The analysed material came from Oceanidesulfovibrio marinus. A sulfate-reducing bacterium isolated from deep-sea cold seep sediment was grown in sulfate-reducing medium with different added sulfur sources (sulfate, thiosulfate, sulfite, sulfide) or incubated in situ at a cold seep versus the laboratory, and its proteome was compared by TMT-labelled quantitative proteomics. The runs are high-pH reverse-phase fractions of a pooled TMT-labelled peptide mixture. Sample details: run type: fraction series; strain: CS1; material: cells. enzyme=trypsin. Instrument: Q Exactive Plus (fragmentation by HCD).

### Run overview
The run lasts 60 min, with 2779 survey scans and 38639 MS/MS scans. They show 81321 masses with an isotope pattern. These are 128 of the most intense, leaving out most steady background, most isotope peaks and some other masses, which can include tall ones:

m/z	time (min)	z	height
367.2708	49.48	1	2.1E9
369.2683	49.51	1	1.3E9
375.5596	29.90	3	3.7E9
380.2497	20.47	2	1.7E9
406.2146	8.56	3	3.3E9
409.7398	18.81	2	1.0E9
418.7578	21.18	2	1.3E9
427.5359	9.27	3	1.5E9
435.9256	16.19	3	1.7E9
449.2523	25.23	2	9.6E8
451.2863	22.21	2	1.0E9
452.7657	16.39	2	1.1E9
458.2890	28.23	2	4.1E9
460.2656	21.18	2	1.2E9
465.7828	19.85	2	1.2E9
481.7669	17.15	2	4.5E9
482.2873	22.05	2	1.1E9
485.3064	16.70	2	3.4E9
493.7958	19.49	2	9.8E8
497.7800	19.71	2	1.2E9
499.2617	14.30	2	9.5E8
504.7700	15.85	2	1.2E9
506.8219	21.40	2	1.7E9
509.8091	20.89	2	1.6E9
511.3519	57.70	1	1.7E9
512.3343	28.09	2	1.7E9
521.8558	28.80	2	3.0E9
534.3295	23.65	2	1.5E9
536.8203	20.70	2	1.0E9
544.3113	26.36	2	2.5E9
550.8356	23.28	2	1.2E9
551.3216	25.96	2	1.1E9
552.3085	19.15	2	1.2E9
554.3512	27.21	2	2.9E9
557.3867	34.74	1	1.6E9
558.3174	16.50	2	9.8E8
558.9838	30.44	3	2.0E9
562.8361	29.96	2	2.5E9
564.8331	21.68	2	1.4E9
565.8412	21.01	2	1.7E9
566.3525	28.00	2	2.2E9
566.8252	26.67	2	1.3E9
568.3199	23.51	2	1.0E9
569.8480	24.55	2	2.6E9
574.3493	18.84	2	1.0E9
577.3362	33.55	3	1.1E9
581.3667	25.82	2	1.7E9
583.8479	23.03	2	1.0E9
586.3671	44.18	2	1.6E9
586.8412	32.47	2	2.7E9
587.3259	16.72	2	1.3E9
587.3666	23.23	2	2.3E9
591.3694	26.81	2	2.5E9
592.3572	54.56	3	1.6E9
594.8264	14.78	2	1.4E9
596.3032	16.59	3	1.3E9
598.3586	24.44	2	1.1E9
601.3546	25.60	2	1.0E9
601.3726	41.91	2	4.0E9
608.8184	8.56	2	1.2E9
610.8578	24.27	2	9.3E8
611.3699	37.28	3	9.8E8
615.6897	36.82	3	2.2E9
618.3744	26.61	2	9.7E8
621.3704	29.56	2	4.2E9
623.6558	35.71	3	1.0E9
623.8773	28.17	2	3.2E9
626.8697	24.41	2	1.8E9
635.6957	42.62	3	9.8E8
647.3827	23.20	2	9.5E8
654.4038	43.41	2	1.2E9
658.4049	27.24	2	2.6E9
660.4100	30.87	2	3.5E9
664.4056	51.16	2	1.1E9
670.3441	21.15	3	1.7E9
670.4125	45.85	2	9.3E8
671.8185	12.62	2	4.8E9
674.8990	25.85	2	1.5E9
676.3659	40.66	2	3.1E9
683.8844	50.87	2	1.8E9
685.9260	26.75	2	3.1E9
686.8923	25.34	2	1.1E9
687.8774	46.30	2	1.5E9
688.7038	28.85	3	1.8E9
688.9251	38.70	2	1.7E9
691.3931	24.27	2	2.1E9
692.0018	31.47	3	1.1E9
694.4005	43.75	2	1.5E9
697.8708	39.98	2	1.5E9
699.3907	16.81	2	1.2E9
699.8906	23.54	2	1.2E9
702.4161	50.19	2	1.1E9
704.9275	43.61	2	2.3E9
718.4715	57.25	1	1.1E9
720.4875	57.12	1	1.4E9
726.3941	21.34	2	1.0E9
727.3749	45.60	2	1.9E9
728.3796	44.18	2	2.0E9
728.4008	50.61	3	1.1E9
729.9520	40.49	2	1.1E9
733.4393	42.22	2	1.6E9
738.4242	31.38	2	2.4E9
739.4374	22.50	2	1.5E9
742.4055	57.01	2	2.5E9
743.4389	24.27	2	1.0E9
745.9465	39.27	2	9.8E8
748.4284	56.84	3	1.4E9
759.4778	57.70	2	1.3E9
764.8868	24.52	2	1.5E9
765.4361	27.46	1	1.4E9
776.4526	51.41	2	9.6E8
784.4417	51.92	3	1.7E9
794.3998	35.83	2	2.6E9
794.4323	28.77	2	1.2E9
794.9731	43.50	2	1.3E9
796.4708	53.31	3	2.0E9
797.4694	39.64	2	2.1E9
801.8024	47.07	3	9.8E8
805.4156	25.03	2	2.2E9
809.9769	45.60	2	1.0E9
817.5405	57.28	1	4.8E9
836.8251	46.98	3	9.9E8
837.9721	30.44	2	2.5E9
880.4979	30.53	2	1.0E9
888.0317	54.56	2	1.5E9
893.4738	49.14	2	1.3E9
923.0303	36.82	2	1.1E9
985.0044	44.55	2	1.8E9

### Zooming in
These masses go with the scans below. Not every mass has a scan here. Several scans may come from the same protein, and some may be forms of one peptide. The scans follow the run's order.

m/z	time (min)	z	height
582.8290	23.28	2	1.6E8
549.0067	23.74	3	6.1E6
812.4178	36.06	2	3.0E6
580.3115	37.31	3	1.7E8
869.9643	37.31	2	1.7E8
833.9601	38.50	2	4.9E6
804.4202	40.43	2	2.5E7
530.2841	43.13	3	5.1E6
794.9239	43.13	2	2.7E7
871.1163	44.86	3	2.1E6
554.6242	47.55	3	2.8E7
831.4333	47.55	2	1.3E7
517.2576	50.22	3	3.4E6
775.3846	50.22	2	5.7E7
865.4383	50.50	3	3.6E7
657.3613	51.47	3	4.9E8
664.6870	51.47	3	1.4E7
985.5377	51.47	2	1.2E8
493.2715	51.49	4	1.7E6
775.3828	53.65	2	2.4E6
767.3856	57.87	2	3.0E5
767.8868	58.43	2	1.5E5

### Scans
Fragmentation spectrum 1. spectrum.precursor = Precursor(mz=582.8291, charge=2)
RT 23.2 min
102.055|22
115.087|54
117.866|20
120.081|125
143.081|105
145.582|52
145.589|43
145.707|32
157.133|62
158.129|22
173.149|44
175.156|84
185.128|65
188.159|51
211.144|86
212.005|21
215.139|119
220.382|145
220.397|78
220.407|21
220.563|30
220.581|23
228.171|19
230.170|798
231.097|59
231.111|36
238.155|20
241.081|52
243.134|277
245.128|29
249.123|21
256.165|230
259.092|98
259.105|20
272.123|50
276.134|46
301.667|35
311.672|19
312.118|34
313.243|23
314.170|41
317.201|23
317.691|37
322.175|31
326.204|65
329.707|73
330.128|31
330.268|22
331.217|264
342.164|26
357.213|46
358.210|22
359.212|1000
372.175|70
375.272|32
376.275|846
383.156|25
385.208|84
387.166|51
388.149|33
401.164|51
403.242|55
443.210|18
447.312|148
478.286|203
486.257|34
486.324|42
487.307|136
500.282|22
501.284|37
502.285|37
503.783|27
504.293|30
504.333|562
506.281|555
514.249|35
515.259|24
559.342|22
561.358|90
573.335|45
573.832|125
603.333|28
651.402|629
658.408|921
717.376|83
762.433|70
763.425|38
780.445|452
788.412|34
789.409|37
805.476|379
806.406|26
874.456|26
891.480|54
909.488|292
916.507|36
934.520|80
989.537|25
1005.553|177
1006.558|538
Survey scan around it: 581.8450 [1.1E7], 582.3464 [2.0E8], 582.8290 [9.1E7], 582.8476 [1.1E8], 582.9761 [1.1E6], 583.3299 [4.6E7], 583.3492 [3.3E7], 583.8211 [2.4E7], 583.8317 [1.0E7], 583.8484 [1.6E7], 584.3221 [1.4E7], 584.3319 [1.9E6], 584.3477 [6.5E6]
Candidate: AAIEEFQK[TMT6plex]
Probability correct: 99%
Protein: ATP synthase subunit alpha (atpA, A0A6P1ZNI9)
Peak annotations: y1 = 376.275; y2 = 504.333; y3 = 651.402; y4 = 780.445; y5 = 909.488; b2 = 143.081; b3 = 256.165; b4 = 385.208; b5 = 514.249; y2-H2O = 486.324; y2-NH3 = 487.307; y4-H2O = 762.433; y5-H2O = 891.480; y6-NH3 = 1005.553; b3-H2O = 238.155; a2 = 115.087; a3 = 228.171; a4 = 357.213; a5 = 486.257; internal AIE = 314.170; internal IEE = 372.175; internal AIEE = 443.210; imm(E) = 102.055; imm(F) = 120.081; whole tag = 230.170

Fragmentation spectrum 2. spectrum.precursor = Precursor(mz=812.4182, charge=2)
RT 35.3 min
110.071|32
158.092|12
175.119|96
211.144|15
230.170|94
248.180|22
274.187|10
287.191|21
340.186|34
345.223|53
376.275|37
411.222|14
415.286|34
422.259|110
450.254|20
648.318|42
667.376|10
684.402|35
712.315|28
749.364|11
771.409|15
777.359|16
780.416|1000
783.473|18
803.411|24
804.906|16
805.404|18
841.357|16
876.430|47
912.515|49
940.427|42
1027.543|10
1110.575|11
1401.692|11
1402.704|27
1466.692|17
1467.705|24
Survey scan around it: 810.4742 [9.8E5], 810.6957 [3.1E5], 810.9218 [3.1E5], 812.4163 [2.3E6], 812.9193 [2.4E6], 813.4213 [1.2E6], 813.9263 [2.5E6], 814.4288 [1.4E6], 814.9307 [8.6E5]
Candidate: [TMT6plex]-GYM[Oxidation]DEVPLEAVR
Probability correct: 99%
Protein: ATP synthase subunit alpha (atpA, A0A6P1ZNI9)
Peak annotations: y1 = 175.119; y2 = 274.187; y3 = 345.223; y6 = 684.402; y7 = 783.473; y8 = 912.515; y9 = 1027.543; b1 = 287.191; b2 = 450.254; b4 = 712.315; b5 = 841.357; b6 = 940.427; y1-NH3 = 158.092; y6-NH3 = 667.376; y10-CH4SO = 1110.575; b4-CH4SO = 648.318; b5-CH4SO = 777.359; b6-CH4SO = 876.430; a2 = 422.259; prec-CH4SO^2 = 780.416; prec-H2O^2 = 803.411; internal PLE = 340.186; internal PLEA = 411.222; whole tag = 230.170

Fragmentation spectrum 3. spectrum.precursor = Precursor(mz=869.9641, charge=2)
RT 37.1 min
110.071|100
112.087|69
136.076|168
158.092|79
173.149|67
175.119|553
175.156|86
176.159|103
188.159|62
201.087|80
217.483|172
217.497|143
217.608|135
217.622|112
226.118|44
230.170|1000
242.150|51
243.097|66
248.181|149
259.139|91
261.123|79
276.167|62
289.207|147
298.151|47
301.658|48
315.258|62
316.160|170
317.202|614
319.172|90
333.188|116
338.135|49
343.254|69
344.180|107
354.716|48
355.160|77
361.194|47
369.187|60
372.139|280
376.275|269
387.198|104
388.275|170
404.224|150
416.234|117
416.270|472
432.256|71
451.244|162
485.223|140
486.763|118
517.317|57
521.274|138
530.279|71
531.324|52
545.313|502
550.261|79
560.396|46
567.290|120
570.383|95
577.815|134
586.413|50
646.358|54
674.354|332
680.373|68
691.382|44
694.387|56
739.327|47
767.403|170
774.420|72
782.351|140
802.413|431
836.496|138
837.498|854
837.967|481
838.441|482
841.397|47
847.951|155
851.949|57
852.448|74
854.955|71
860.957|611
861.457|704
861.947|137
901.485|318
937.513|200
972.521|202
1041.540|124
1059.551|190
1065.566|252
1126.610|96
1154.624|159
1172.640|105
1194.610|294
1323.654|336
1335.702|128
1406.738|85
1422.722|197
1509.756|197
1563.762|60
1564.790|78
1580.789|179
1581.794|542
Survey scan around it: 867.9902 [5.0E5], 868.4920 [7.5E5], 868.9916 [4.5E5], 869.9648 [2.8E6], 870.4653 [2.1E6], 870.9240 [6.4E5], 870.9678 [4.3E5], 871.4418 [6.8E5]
Candidate: [TMT6plex]-SVEEQVASLYAGTR
Probability correct: 99%
Protein: ATP synthase subunit alpha (atpA, A0A6P1ZNI9)
Peak annotations: y1 = 175.119; y2 = 276.167; y3 = 333.188; y4 = 404.224; y5 = 567.290; y6 = 680.373; y7 = 767.403; y8 = 838.441; y9 = 937.513; y10 = 1065.566; y11 = 1194.610; y12 = 1323.654; y13 = 1422.722; b1 = 317.202; b2 = 416.270; b3 = 545.313; b4 = 674.354; b5 = 802.413; b6 = 901.485; b7 = 972.521; b8 = 1059.551; b9 = 1172.640; b10 = 1335.702; b11 = 1406.738; y1-NH3 = 158.092; y2-NH3 = 259.139; y3-NH3 = 316.160; y4-NH3 = 387.198; y5-NH3 = 550.261; b8-H2O = 1041.540; b9-H2O = 1154.624; a1 = 289.207; a2 = 388.275; a3 = 517.317; a4 = 646.358; a5 = 774.420; prec-H2O^2 = 860.957; imm(R-NH3) = 112.087; imm(Y) = 136.076; whole tag = 230.170; prec-H2O^2 13C = 861.457

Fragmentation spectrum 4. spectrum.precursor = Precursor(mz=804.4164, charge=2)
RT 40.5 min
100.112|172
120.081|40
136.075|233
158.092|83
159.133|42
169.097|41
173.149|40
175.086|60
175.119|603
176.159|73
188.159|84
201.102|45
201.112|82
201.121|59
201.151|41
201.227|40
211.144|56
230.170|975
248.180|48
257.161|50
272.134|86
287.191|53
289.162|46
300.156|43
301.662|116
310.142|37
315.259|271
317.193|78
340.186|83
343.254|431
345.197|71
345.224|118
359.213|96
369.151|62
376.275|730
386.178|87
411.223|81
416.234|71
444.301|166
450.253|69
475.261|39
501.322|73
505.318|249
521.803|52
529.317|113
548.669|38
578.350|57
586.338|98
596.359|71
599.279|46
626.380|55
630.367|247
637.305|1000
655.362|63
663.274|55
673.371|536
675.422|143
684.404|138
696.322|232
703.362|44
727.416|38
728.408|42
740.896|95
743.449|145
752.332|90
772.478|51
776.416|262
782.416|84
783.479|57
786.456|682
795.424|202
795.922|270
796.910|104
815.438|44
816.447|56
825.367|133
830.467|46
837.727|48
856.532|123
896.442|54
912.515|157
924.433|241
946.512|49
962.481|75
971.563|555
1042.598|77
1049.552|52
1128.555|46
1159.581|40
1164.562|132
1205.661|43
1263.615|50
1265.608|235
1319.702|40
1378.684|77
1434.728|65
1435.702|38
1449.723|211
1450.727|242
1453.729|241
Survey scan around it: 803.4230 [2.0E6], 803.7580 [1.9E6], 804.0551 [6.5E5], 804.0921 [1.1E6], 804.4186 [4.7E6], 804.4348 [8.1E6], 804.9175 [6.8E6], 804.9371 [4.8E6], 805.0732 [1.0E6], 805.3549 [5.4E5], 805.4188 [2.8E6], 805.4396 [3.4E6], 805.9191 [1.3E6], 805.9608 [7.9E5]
Compared with scan 2, this peptide measures about 16.00 Da lighter. The peaks in common include that scan's b1, b2, y1, y3, y6, y7 and y8. Moved by the same mass: that scan's b4 to 696.322, b5 to 825.367, b6 to 924.433.
Candidate: [TMT6plex]-GYMDEVPLEAVR
Probability correct: 99%
Protein: ATP synthase subunit alpha (atpA, A0A6P1ZNI9)
Peak annotations: y1 = 175.119; y3 = 345.224; y6 = 684.404; y7 = 783.479; y8 = 912.515; b1 = 287.191; b2 = 450.253; b4 = 696.322; b5 = 825.367; b6 = 924.433; b9 = 1263.615; y1-NH3 = 158.092; y2-NH3 = 257.161; a6 = 896.442; imm(Y) = 136.075; whole tag = 230.170
Likely interfering peptide: [TMT6plex]-LTGELLDAYNNR (2+, m/z 804.43): y2 = 289.162; b2 = 444.301; b3 = 501.322; b4 = 630.367; y5 = 637.305; b5 = 743.449; y6 = 752.332; b6 = 856.532; b7 = 971.563; b8 = 1042.598; y10 = 1164.562; b9 = 1205.661; y11 = 1265.608; b10 = 1319.702

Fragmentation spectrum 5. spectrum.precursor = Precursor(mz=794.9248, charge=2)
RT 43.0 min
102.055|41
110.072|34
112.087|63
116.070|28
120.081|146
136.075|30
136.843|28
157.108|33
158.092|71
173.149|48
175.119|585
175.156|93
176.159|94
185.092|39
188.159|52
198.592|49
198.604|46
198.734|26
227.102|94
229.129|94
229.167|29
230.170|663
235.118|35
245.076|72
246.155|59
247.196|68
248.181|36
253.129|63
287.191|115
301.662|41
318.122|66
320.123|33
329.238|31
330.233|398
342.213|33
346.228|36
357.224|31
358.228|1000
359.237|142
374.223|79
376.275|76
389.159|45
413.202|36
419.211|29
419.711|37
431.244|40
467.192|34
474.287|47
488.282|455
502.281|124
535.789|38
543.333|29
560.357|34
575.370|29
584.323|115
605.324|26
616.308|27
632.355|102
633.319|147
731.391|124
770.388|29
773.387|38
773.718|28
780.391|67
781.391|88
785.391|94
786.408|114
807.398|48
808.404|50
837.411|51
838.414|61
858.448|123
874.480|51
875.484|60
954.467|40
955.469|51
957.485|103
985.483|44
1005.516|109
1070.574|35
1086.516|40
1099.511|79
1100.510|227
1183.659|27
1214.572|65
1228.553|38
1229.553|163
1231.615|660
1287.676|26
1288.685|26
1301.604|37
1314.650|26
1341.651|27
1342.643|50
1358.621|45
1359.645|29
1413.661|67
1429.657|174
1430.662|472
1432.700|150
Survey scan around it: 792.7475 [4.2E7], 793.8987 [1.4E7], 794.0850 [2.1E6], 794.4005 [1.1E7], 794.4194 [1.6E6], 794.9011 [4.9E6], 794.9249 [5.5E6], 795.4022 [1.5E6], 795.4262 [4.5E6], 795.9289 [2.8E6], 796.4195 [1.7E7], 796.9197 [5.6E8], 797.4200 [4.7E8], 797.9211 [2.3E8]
Candidate: [TMT6plex]-QPEFPELLAC[Carbamidomethyl]R
Probability correct: 98%
Protein: Cysteine hydrolase (E8L03_18385, A0ABX6NL61)
Peak annotations: y1 = 175.119; y5 = 632.355; y7 = 858.448; y8 = 1005.516; y10 = 1231.615; y10^2 = 616.308; b1 = 358.228; b3 = 584.323; b4 = 731.391; b6 = 957.485; b7 = 1070.574; b8 = 1183.659; y1-H2O = 157.108; y1-NH3 = 158.092; y2-NH3 = 318.122; y3-NH3 = 389.159; y10-NH3 = 1214.572; a1 = 330.233; prec-NH3^2 = 786.408; imm(E) = 102.055; imm(R-NH3) = 112.087; imm(F) = 120.081; whole tag = 230.170
Likely interfering peptide: [TMT6plex]-GSGAMFGFDEIAR (2+, m/z 793.90): y2 = 246.155; y3 = 359.237; b2 = 374.223; b3 = 431.244; y4 = 488.282; b4 = 502.281; b5 = 633.319; b6 = 780.391; y7 = 807.398; b7 = 837.411; y8 = 954.467; b9 = 1099.511; b10 = 1228.553

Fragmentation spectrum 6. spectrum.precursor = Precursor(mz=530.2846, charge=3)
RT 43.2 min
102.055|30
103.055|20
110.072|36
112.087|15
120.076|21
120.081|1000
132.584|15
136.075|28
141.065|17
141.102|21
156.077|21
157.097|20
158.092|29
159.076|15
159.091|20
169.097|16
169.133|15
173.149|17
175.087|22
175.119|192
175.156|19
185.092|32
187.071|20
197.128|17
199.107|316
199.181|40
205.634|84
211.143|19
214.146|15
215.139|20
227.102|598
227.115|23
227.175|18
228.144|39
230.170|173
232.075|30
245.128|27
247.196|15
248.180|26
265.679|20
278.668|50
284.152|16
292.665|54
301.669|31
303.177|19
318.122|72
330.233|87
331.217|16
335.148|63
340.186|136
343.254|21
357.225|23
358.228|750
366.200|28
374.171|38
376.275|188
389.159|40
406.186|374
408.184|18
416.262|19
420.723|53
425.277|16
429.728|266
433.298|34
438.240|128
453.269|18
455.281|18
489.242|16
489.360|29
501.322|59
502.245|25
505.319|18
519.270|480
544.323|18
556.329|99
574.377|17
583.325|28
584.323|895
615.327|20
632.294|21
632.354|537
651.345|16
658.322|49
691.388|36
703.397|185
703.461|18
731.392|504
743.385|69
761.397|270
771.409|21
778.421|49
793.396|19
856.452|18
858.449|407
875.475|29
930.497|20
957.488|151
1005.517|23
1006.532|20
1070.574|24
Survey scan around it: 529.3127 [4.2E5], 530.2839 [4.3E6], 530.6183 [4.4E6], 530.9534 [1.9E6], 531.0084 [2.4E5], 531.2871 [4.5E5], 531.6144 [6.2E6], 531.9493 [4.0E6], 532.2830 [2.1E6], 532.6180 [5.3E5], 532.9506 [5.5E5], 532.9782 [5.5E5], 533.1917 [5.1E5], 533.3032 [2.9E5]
Same neutral mass as scan 5, at another charge and at about the same time. Recurring here: scan 5's b3, b4, b6, b7, y1, y5, y7 and y8.
Candidate: [TMT6plex]-QPEFPELLAC[Carbamidomethyl]R
Probability correct: 99%
Protein: Cysteine hydrolase (E8L03_18385, A0ABX6NL61)
Peak annotations: y1 = 175.119; y2 = 335.148; y3 = 406.186; y4 = 519.270; y5 = 632.354; y6 = 761.397; y7 = 858.449; y7^2 = 429.728; y8 = 1005.517; b1 = 358.228; b2 = 455.281; b3 = 584.323; b4 = 731.392; b6 = 957.488; b7 = 1070.574; y1-NH3 = 158.092; y2-NH3 = 318.122; y3-NH3 = 389.159; y4-NH3 = 502.245; y5-NH3 = 615.327; y6-H2O = 743.385; y7-H2O^2 = 420.723; a1 = 330.233; a3 = 556.329; a4 = 703.397; internal PE-CO = 199.107; internal LL-CO = 199.181; internal PE = 227.102; internal LL = 227.175; internal AC[Carbamidomethyl] = 232.075; internal FP = 245.128; internal PEL = 340.186; internal PEF = 374.171; internal PELL = 453.269; imm(E) = 102.055; imm(R-NH3) = 112.087; imm(F) = 120.081; whole tag = 230.170

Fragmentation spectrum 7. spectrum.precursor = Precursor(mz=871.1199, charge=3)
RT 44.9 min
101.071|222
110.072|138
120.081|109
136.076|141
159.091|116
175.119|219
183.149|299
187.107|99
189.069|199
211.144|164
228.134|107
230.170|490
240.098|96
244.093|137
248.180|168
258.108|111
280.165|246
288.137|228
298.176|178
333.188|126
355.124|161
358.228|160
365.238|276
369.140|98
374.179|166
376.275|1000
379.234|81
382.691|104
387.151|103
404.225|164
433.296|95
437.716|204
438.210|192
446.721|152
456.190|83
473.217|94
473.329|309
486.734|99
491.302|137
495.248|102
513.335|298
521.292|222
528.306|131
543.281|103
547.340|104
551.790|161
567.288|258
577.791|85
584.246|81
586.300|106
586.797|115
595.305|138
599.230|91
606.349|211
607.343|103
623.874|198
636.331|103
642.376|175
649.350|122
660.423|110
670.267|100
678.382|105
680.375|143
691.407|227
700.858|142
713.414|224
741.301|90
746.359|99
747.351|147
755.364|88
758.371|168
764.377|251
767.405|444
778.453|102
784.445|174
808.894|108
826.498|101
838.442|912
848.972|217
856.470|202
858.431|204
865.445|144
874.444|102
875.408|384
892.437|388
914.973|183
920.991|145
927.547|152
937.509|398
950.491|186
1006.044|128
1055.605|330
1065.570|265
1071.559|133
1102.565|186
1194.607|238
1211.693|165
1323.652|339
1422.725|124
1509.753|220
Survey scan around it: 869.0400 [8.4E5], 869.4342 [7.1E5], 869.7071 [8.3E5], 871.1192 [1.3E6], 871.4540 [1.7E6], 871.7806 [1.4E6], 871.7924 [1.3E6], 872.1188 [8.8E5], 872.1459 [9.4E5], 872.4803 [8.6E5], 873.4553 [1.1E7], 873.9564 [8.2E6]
Compared with scan 3, the neutral mass is about 872.42 Da heavier. The peaks in common include scan 3's y6, y7, y8, y9, y10, y11, y12 and y13.
Candidate: [TMT6plex]-QDQYQPLSVEEQVASLYAGTR
Probability correct: 90%
Protein: ATP synthase subunit alpha (atpA, A0A6P1ZNI9)
Peak annotations: y1 = 175.119; y3 = 333.188; y4 = 404.225; y5 = 567.288; y6 = 680.375; y7 = 767.405; y8 = 838.442; y9 = 937.509; y10 = 1065.570; y11 = 1194.607; y12 = 1323.652; y13 = 1422.725; y14 = 1509.753; b1 = 358.228; b4 = 764.377; b5 = 892.437; b7 = 1102.565; b4-NH3 = 747.351; b5-NH3 = 875.408; internal PLS-H2O = 280.165; internal PLS = 298.176; internal EEQ-H2O = 369.140; internal EEQ = 387.151; imm(Q) = 101.071; imm(Y) = 136.076; whole tag = 230.170

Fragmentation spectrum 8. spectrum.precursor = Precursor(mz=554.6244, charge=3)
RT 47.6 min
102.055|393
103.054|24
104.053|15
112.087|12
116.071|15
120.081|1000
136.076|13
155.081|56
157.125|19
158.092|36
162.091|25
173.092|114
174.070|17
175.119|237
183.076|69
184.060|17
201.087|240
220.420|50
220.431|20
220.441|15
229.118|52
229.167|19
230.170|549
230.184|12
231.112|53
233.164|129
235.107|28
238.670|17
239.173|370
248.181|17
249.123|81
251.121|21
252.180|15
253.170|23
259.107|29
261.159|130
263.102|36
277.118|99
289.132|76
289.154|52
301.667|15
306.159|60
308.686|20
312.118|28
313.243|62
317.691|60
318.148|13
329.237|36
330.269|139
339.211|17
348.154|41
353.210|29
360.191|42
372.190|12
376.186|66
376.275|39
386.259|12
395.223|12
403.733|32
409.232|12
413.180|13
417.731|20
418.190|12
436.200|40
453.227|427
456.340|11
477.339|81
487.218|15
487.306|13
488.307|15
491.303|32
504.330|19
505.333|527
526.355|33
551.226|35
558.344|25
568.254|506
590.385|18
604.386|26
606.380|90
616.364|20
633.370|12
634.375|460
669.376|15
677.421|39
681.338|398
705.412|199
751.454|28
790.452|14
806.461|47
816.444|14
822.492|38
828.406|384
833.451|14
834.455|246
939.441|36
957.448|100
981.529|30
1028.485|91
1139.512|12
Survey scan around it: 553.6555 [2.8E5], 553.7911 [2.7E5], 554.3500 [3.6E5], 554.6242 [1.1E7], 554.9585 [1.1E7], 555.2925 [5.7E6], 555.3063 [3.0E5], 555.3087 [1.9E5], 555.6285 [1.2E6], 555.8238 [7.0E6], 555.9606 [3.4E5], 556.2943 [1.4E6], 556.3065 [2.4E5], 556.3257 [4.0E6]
Candidate: K[TMT6plex]FEAEFLDFMR
Probability correct: 99%
Protein: ATP synthase subunit alpha (atpA, A0A6P1ZNI9)
Peak annotations: y1 = 175.119; y2 = 306.159; y3 = 453.227; y4 = 568.254; y5 = 681.338; y6 = 828.406; y7 = 957.448; y8 = 1028.485; b2 = 505.333; b2^2 = 253.170; b3 = 634.375; b3^2 = 317.691; b4 = 705.412; b4^2 = 353.210; b5 = 834.455; b5^2 = 417.731; b6 = 981.529; y1-NH3 = 158.092; y2-NH3 = 289.132; y3-NH3 = 436.200; y4-NH3 = 551.226; y7-H2O = 939.441; y9-H2O = 1139.512; b2-NH3 = 488.307; b3-H2O = 616.364; b3-H2O^2 = 308.686; b5-H2O = 816.444; a1 = 330.269; a2 = 477.339; a3 = 606.380; a4 = 677.421; a5 = 806.461; internal EA-CO = 173.092; internal EA-H2O = 183.076; internal EA = 201.087; internal LD = 229.118; internal FL-CO = 233.164; internal DF-CO = 235.107; internal FE-CO = 249.123; internal FE-H2O = 259.107; internal FL = 261.159; internal DF = 263.102; internal FE = 277.118; internal FEA = 348.154; internal FLD = 376.186; imm(E) = 102.055; imm(M) = 104.053; imm(R-NH3) = 112.087; imm(F) = 120.081; whole tag = 230.170

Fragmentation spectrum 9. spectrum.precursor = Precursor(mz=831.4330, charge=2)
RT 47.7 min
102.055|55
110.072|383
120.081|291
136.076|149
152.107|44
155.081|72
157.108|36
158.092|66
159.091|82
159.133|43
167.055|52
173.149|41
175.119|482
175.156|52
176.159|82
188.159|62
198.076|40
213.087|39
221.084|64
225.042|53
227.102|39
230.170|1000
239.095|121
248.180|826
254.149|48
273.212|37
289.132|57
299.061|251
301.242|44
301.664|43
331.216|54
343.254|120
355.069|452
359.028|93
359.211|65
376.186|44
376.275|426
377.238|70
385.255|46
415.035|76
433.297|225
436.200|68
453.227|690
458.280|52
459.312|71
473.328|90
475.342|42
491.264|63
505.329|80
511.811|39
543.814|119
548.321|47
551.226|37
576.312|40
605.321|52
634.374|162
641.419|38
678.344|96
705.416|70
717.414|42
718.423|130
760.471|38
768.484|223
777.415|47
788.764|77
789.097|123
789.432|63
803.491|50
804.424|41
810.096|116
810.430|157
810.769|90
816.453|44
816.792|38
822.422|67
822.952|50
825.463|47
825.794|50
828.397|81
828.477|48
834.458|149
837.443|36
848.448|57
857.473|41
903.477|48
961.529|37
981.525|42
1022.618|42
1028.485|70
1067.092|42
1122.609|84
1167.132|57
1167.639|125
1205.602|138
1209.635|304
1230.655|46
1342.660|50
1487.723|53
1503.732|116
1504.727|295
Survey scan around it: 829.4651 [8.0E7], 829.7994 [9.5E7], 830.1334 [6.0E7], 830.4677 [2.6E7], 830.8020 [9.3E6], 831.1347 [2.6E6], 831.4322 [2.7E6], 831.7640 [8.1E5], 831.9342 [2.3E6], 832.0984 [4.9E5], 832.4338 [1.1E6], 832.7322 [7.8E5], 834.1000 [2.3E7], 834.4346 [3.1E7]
Candidate: [TMT6plex]-KFEAEFLDFMR
Probability correct: 45%
Also possible: K[TMT6plex]FEAEFLDFMR (prob. 25%)
The doubt is over which residue is modified.
Protein: ATP synthase subunit alpha (atpA, A0A6P1ZNI9), if the peptide is right
Peak annotations, taking the likeliest candidate: y1 = 175.119; y3 = 453.227; y6 = 828.397; y8 = 1028.485; b2 = 505.329; b3 = 634.374; b4 = 705.416; b5 = 834.458; b6 = 981.525; b6^2 = 491.264; b8 = 1209.635; b8^2 = 605.321; y1-H2O = 157.108; y1-NH3 = 158.092; y2-NH3 = 289.132; y3-NH3 = 436.200; y4-NH3 = 551.226; b5-H2O = 816.453; prec-H2O^2 = 822.422; internal FLD = 376.186; imm(E) = 102.055; imm(F) = 120.081; whole tag = 230.170

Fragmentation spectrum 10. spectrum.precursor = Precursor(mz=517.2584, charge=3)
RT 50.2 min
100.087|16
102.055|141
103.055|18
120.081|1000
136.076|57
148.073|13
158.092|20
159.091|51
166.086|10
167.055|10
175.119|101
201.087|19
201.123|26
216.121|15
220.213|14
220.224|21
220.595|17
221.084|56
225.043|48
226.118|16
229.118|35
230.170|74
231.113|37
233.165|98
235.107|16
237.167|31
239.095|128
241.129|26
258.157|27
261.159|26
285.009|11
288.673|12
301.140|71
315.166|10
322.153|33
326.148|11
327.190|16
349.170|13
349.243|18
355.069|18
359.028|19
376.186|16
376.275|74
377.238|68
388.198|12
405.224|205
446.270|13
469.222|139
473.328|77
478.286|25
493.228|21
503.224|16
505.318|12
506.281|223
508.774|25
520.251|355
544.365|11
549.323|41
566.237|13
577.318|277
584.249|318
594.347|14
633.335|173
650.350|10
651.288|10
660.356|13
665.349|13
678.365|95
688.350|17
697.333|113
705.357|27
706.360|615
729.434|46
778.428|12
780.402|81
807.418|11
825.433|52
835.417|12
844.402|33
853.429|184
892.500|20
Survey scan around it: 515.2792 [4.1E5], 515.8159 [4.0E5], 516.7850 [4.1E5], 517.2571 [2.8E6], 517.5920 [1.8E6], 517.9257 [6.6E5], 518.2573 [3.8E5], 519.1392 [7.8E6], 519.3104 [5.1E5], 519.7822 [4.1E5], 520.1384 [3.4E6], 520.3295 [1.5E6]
Candidate: [TMT6plex]-FEAEFLDFM[Oxidation]R
Probability correct: 99%
Protein: ATP synthase subunit alpha (atpA, A0A6P1ZNI9)
Peak annotations: y1 = 175.119; y2 = 322.153; y3 = 469.222; y4 = 584.249; y5 = 697.333; y5^2 = 349.170; y6 = 844.402; b1 = 377.238; b2 = 506.281; b3 = 577.318; b4 = 706.360; b5 = 853.429; y1-NH3 = 158.092; y2-CH4SO = 258.157; y3-CH4SO = 405.224; y4-CH4SO = 520.251; y4-H2O = 566.237; y5-CH4SO = 633.335; y6-CH4SO = 780.402; b4-H2O = 688.350; b5-H2O = 835.417; a1 = 349.243; a2 = 478.286; a3 = 549.323; a4 = 678.365; a5 = 825.433; internal EA = 201.087; internal LD-CO = 201.123; internal LD = 229.118; internal FL-CO = 233.165; internal FL = 261.159; internal FLD = 376.186; imm(E) = 102.055; imm(F) = 120.081; whole tag = 230.170

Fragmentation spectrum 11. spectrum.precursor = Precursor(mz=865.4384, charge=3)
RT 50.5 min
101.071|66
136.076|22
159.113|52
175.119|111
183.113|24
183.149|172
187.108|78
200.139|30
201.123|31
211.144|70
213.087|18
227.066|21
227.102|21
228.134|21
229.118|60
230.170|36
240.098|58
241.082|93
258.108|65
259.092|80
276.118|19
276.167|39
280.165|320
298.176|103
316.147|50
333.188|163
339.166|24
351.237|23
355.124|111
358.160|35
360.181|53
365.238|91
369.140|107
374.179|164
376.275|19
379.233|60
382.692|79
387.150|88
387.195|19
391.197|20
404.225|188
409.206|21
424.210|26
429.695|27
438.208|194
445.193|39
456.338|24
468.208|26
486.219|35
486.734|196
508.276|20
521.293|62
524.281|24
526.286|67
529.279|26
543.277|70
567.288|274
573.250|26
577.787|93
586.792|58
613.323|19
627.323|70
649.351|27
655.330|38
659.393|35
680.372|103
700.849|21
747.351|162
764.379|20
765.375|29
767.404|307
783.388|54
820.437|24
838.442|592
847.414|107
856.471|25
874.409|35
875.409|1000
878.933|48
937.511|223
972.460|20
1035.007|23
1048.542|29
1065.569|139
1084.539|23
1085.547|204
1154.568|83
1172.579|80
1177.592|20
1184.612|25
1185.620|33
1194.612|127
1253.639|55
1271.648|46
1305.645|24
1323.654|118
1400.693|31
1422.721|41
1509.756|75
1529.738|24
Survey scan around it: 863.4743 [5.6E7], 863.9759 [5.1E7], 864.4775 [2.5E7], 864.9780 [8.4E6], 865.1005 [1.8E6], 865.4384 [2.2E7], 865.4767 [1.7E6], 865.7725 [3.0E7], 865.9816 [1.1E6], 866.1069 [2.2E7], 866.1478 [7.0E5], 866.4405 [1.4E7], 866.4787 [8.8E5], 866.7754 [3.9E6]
Candidate: [TMT6plex]-QDQYQ[Ammonia-loss]PLSVEEQVASLYAGTR
Probability correct: 35%
Also possible: [TMT6plex]-Q[Ammonia-loss]DQYQPLSVEEQVASLYAGTR (prob. 20%); [TMT6plex]-QDQ[Ammonia-loss]YQPLSVEEQVASLYAGTR (prob. 20%)
The doubt is over which residue is modified.
Protein: ATP synthase subunit alpha (atpA, A0A6P1ZNI9), if the peptide is right
Peak annotations, taking the likeliest candidate: y1 = 175.119; y2 = 276.167; y3 = 333.188; y4 = 404.225; y5 = 567.288; y6 = 680.372; y7 = 767.404; y8 = 838.442; y9 = 937.511; y10 = 1065.569; y11 = 1194.612; y12 = 1323.654; y13 = 1422.721; y14 = 1509.756; b4 = 764.379; b5 = 875.409; b6 = 972.460; b7 = 1085.547; b8 = 1172.579; b9 = 1271.648; b10 = 1400.693; b11 = 1529.738; y4-NH3 = 387.195; y8-H2O = 820.437; y10-NH3 = 1048.542; y10-H2O^2 = 524.281; y11-NH3 = 1177.592; y12-H2O = 1305.645; b4-NH3 = 747.351; b8-H2O = 1154.568; b9-H2O = 1253.639; a5 = 847.414; internal SV-CO = 159.113; internal LS-H2O = 183.113; internal PL-CO = 183.149; internal SV = 187.108; internal QV-CO = 200.139; internal LS = 201.123; internal PL = 211.144; internal QV = 228.134; internal VE = 229.118; internal EQ-H2O = 240.098; internal EE-H2O = 241.082; internal EQ = 258.108; internal EE = 259.092; internal PLS-H2O = 280.165; internal PLS = 298.176; internal VEE = 358.160; internal EEQ-H2O = 369.140; internal EEQ = 387.150; internal Q[Ammonia-loss]PLS = 409.206; internal SVEE = 445.193; internal VEEQ = 486.219; internal PLSVE = 526.286; internal PLSVEE = 655.330; imm(Q) = 101.071; imm(Y) = 136.076; whole tag = 230.170

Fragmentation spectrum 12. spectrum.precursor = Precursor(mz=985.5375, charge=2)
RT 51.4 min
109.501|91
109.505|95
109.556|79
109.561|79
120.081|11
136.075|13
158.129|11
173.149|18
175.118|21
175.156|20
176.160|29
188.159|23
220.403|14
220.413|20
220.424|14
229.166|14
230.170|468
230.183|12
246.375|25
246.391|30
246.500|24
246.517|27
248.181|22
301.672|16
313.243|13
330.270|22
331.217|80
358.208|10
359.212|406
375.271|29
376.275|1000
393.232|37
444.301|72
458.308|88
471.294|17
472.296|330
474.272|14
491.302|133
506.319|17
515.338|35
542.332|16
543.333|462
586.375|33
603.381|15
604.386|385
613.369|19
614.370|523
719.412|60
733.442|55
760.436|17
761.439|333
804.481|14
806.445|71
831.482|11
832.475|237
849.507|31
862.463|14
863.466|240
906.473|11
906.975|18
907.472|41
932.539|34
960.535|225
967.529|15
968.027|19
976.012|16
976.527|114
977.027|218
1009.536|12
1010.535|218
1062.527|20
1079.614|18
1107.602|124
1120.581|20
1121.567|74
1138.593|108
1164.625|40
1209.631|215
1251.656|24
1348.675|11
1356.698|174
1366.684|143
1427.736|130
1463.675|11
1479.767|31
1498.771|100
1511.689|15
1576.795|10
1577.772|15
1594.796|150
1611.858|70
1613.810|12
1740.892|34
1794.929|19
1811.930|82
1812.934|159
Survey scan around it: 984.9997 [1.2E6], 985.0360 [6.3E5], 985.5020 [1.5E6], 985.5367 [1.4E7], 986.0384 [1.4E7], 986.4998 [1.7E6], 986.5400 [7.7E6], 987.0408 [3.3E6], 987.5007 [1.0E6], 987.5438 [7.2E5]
Candidate: [TMT6plex]-ELAAFAQFGSDLDK[TMT6plex]
Probability correct: 99%
Protein: ATP synthase subunit alpha (atpA, A0A6P1ZNI9)
Peak annotations: y1 = 376.275; y2 = 491.302; y3 = 604.386; y4 = 719.412; y5 = 806.445; y6 = 863.466; y7 = 1010.535; y8 = 1138.593; y9 = 1209.631; y10 = 1356.698; y11 = 1427.736; y12 = 1498.771; y13 = 1611.858; b1 = 359.212; b2 = 472.296; b3 = 543.333; b4 = 614.370; b5 = 761.439; b6 = 832.475; b7 = 960.535; b8 = 1107.602; b9 = 1164.625; b10 = 1251.656; b11 = 1366.684; b12 = 1479.767; b13 = 1594.796; y2-NH3 = 474.272; y3-H2O = 586.375; y8-H2O = 1120.581; y8-NH3 = 1121.567; b11-H2O = 1348.675; b13-H2O = 1576.795; b13-NH3 = 1577.772; a1 = 331.217; a2 = 444.301; a3 = 515.338; a5 = 733.442; a6 = 804.481; a7 = 932.539; a8 = 1079.614; prec-H2O^2 = 976.527; prec-NH3^2 = 977.027; imm(F) = 120.081; whole tag = 230.170

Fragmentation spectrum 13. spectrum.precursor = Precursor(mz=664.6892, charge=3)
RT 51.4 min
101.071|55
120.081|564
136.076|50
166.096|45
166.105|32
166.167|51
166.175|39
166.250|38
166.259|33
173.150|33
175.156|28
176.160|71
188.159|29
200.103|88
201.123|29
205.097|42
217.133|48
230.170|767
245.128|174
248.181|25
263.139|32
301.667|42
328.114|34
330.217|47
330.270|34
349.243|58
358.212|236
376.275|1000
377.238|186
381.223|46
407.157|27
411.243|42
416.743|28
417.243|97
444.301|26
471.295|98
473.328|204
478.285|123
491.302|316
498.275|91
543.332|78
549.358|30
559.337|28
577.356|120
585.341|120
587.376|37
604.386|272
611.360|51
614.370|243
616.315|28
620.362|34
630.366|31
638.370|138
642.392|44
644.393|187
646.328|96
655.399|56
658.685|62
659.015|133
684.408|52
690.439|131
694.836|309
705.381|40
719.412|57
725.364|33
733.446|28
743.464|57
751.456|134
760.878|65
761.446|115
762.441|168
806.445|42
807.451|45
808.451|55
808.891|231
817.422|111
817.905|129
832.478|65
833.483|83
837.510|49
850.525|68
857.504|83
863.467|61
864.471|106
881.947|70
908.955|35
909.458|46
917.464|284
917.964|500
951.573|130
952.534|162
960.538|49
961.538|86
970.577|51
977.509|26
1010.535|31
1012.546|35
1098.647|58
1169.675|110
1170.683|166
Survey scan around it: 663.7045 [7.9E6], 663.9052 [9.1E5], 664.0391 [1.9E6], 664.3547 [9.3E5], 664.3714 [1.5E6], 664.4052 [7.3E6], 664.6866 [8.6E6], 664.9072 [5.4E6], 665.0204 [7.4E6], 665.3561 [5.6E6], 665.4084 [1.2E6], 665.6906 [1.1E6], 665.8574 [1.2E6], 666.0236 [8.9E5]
Candidate: no reliable match

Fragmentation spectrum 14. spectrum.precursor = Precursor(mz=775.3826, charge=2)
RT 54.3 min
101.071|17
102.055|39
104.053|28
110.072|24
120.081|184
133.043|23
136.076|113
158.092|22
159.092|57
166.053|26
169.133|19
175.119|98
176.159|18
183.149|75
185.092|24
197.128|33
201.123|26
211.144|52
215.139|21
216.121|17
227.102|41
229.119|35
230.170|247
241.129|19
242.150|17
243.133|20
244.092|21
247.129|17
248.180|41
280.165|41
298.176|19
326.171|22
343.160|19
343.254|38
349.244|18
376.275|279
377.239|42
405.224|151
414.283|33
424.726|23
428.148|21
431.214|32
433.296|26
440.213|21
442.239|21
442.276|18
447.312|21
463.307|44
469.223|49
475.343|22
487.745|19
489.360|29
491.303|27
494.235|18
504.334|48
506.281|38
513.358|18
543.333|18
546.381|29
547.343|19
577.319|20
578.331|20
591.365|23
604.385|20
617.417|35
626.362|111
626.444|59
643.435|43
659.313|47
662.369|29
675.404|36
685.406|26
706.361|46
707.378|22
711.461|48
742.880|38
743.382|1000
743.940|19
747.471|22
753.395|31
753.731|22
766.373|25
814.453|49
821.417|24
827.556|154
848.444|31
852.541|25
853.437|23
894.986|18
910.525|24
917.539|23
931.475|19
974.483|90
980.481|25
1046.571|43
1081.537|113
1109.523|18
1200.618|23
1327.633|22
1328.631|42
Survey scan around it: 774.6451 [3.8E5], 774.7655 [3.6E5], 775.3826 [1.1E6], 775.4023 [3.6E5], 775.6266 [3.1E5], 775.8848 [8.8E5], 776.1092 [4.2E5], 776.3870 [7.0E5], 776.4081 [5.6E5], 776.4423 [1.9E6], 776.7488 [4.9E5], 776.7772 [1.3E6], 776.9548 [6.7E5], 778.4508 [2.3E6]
The same neutral mass as scan 10, in a different charge state, but 4 min later. The peaks in common include that scan's b1, b2, b3, b4, b5, y1 and y3.
Candidate: [TMT6plex]-FEAEFLDFM[Oxidation]R
Probability correct: 90%
Protein: ATP synthase subunit alpha (atpA, A0A6P1ZNI9)
Peak annotations: y1 = 175.119; y3 = 469.223; b1 = 377.239; b2 = 506.281; b3 = 577.319; b4 = 706.361; b5 = 853.437; b7 = 1081.537; y1-NH3 = 158.092; y3-CH4SO = 405.224; y8-CH4SO = 980.481; y9-CH4SO = 1109.523; a1 = 349.244; prec-CH4SO^2 = 743.382; prec-H2O^2 = 766.373; imm(E) = 102.055; imm(M) = 104.053; imm(F) = 120.081; whole tag = 230.170

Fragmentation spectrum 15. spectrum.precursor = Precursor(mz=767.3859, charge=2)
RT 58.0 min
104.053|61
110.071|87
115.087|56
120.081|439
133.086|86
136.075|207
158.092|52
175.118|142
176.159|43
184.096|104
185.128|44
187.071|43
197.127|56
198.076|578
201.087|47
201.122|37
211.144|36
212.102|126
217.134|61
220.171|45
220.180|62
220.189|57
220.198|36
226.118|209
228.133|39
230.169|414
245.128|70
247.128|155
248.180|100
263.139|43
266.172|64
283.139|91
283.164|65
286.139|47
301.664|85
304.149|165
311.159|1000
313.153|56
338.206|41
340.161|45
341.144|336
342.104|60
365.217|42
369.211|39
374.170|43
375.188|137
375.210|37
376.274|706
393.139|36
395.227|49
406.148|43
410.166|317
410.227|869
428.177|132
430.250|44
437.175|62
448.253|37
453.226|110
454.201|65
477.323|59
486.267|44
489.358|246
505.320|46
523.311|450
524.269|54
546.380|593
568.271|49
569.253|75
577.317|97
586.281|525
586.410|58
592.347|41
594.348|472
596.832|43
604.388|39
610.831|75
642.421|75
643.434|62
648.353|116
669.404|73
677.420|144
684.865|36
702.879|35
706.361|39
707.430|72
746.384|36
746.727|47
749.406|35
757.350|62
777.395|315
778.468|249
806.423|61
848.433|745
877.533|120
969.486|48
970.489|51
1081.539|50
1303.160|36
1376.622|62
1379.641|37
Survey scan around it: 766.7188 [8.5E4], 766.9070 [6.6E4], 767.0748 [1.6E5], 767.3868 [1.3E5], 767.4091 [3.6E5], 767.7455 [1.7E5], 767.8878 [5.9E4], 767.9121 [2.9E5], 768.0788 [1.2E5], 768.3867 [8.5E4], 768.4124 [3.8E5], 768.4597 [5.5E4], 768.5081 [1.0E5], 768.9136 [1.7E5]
Relative to scan 14, the neutral mass is about 15.99 Da lighter. Shared peaks include that scan's b3, b4, b7 and y1. Moved by the same mass: scan 14's y3 to 453.226.
Candidate: [TMT6plex]-FEAEFLDFMR
Probability correct: 90%
Protein: ATP synthase subunit alpha (atpA, A0A6P1ZNI9)
Peak annotations: y1 = 175.118; y3 = 453.226; b3 = 577.317; b4 = 706.361; b7 = 1081.539; y1-NH3 = 158.092; imm(M) = 104.053; imm(F) = 120.081; whole tag = 230.169

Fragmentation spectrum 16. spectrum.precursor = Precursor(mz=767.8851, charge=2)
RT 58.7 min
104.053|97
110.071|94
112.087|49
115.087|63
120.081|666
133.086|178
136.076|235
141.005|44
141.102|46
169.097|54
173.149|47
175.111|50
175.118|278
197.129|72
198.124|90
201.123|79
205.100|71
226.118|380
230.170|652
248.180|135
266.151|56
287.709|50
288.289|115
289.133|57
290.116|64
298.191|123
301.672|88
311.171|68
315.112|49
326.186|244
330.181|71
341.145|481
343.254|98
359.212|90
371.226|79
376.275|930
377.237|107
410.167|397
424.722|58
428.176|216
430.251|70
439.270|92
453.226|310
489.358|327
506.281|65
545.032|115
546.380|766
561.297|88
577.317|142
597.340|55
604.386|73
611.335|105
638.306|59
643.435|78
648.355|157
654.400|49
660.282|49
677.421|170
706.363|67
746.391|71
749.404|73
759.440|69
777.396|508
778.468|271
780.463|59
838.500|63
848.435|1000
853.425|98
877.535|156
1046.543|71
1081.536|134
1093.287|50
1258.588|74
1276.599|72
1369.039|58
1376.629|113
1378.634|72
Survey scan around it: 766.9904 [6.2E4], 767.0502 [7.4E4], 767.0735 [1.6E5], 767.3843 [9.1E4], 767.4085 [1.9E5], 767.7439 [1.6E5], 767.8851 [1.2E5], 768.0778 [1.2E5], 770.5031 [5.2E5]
Candidate: [TMT6plex]-FEAEFLDFMR picked at isotope +1
Probability correct: 80%
Protein: ATP synthase subunit alpha (atpA, A0A6P1ZNI9), if the peptide is right
Peak annotations: y1 = 175.118; y3 = 453.226; b1 = 377.237; b2 = 506.281; b3 = 577.317; b4 = 706.363; b5 = 853.425; b7 = 1081.536; y2-NH3 = 289.133; imm(M) = 104.053; imm(R-NH3) = 112.087; imm(F) = 120.081; whole tag = 230.170

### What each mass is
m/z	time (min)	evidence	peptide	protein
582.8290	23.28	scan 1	AAIEEFQK[TMT6plex]	atpA
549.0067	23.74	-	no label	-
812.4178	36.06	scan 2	[TMT6plex]-GYM[Oxidation]DEVPLEAVR	atpA
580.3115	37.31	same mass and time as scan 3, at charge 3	[TMT6plex]-SVEEQVASLYAGTR	atpA
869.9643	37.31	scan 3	[TMT6plex]-SVEEQVASLYAGTR	atpA
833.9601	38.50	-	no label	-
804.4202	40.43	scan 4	[TMT6plex]-GYMDEVPLEAVR	atpA
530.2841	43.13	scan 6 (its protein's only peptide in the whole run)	[TMT6plex]-QPEFPELLAC[Carbamidomethyl]R	Cysteine hydrolase (A0ABX6NL61) (rests on one peptide)
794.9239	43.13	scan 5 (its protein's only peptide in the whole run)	[TMT6plex]-QPEFPELLAC[Carbamidomethyl]R	Cysteine hydrolase (A0ABX6NL61) (rests on one peptide)
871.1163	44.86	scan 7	[TMT6plex]-QDQYQPLSVEEQVASLYAGTR	atpA
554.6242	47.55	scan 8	K[TMT6plex]FEAEFLDFMR	atpA
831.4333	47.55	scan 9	[TMT6plex]-KFEAEFLDFMR (only a guess)	atpA, if the peptide is right
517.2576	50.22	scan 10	[TMT6plex]-FEAEFLDFM[Oxidation]R	atpA
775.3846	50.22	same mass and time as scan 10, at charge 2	[TMT6plex]-FEAEFLDFM[Oxidation]R	atpA
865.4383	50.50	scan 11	[TMT6plex]-QDQYQ[Ammonia-loss]PLSVEEQVASLYAGTR (only a guess)	atpA, if the peptide is right
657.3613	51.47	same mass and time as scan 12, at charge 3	[TMT6plex]-ELAAFAQFGSDLDK[TMT6plex]	atpA
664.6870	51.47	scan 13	no label	-
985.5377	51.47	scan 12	[TMT6plex]-ELAAFAQFGSDLDK[TMT6plex]	atpA
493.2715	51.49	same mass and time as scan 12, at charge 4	[TMT6plex]-ELAAFAQFGSDLDK[TMT6plex]	atpA
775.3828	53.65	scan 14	[TMT6plex]-FEAEFLDFM[Oxidation]R	atpA
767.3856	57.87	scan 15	[TMT6plex]-FEAEFLDFMR	atpA
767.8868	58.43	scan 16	[TMT6plex]-FEAEFLDFMR picked at isotope +1 (uncertain)	atpA, if the peptide is right

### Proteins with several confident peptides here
- Scans 1, 2, 3, 4, 7, 8, 10, 12, 14 and 15: 7 peptides of ATP synthase subunit alpha (atpA, A0A6P1ZNI9). These scans cover residues 391-404, 422-465 and 491-498 of its 502 residues. Scans 9, 11 and 16 may belong here too.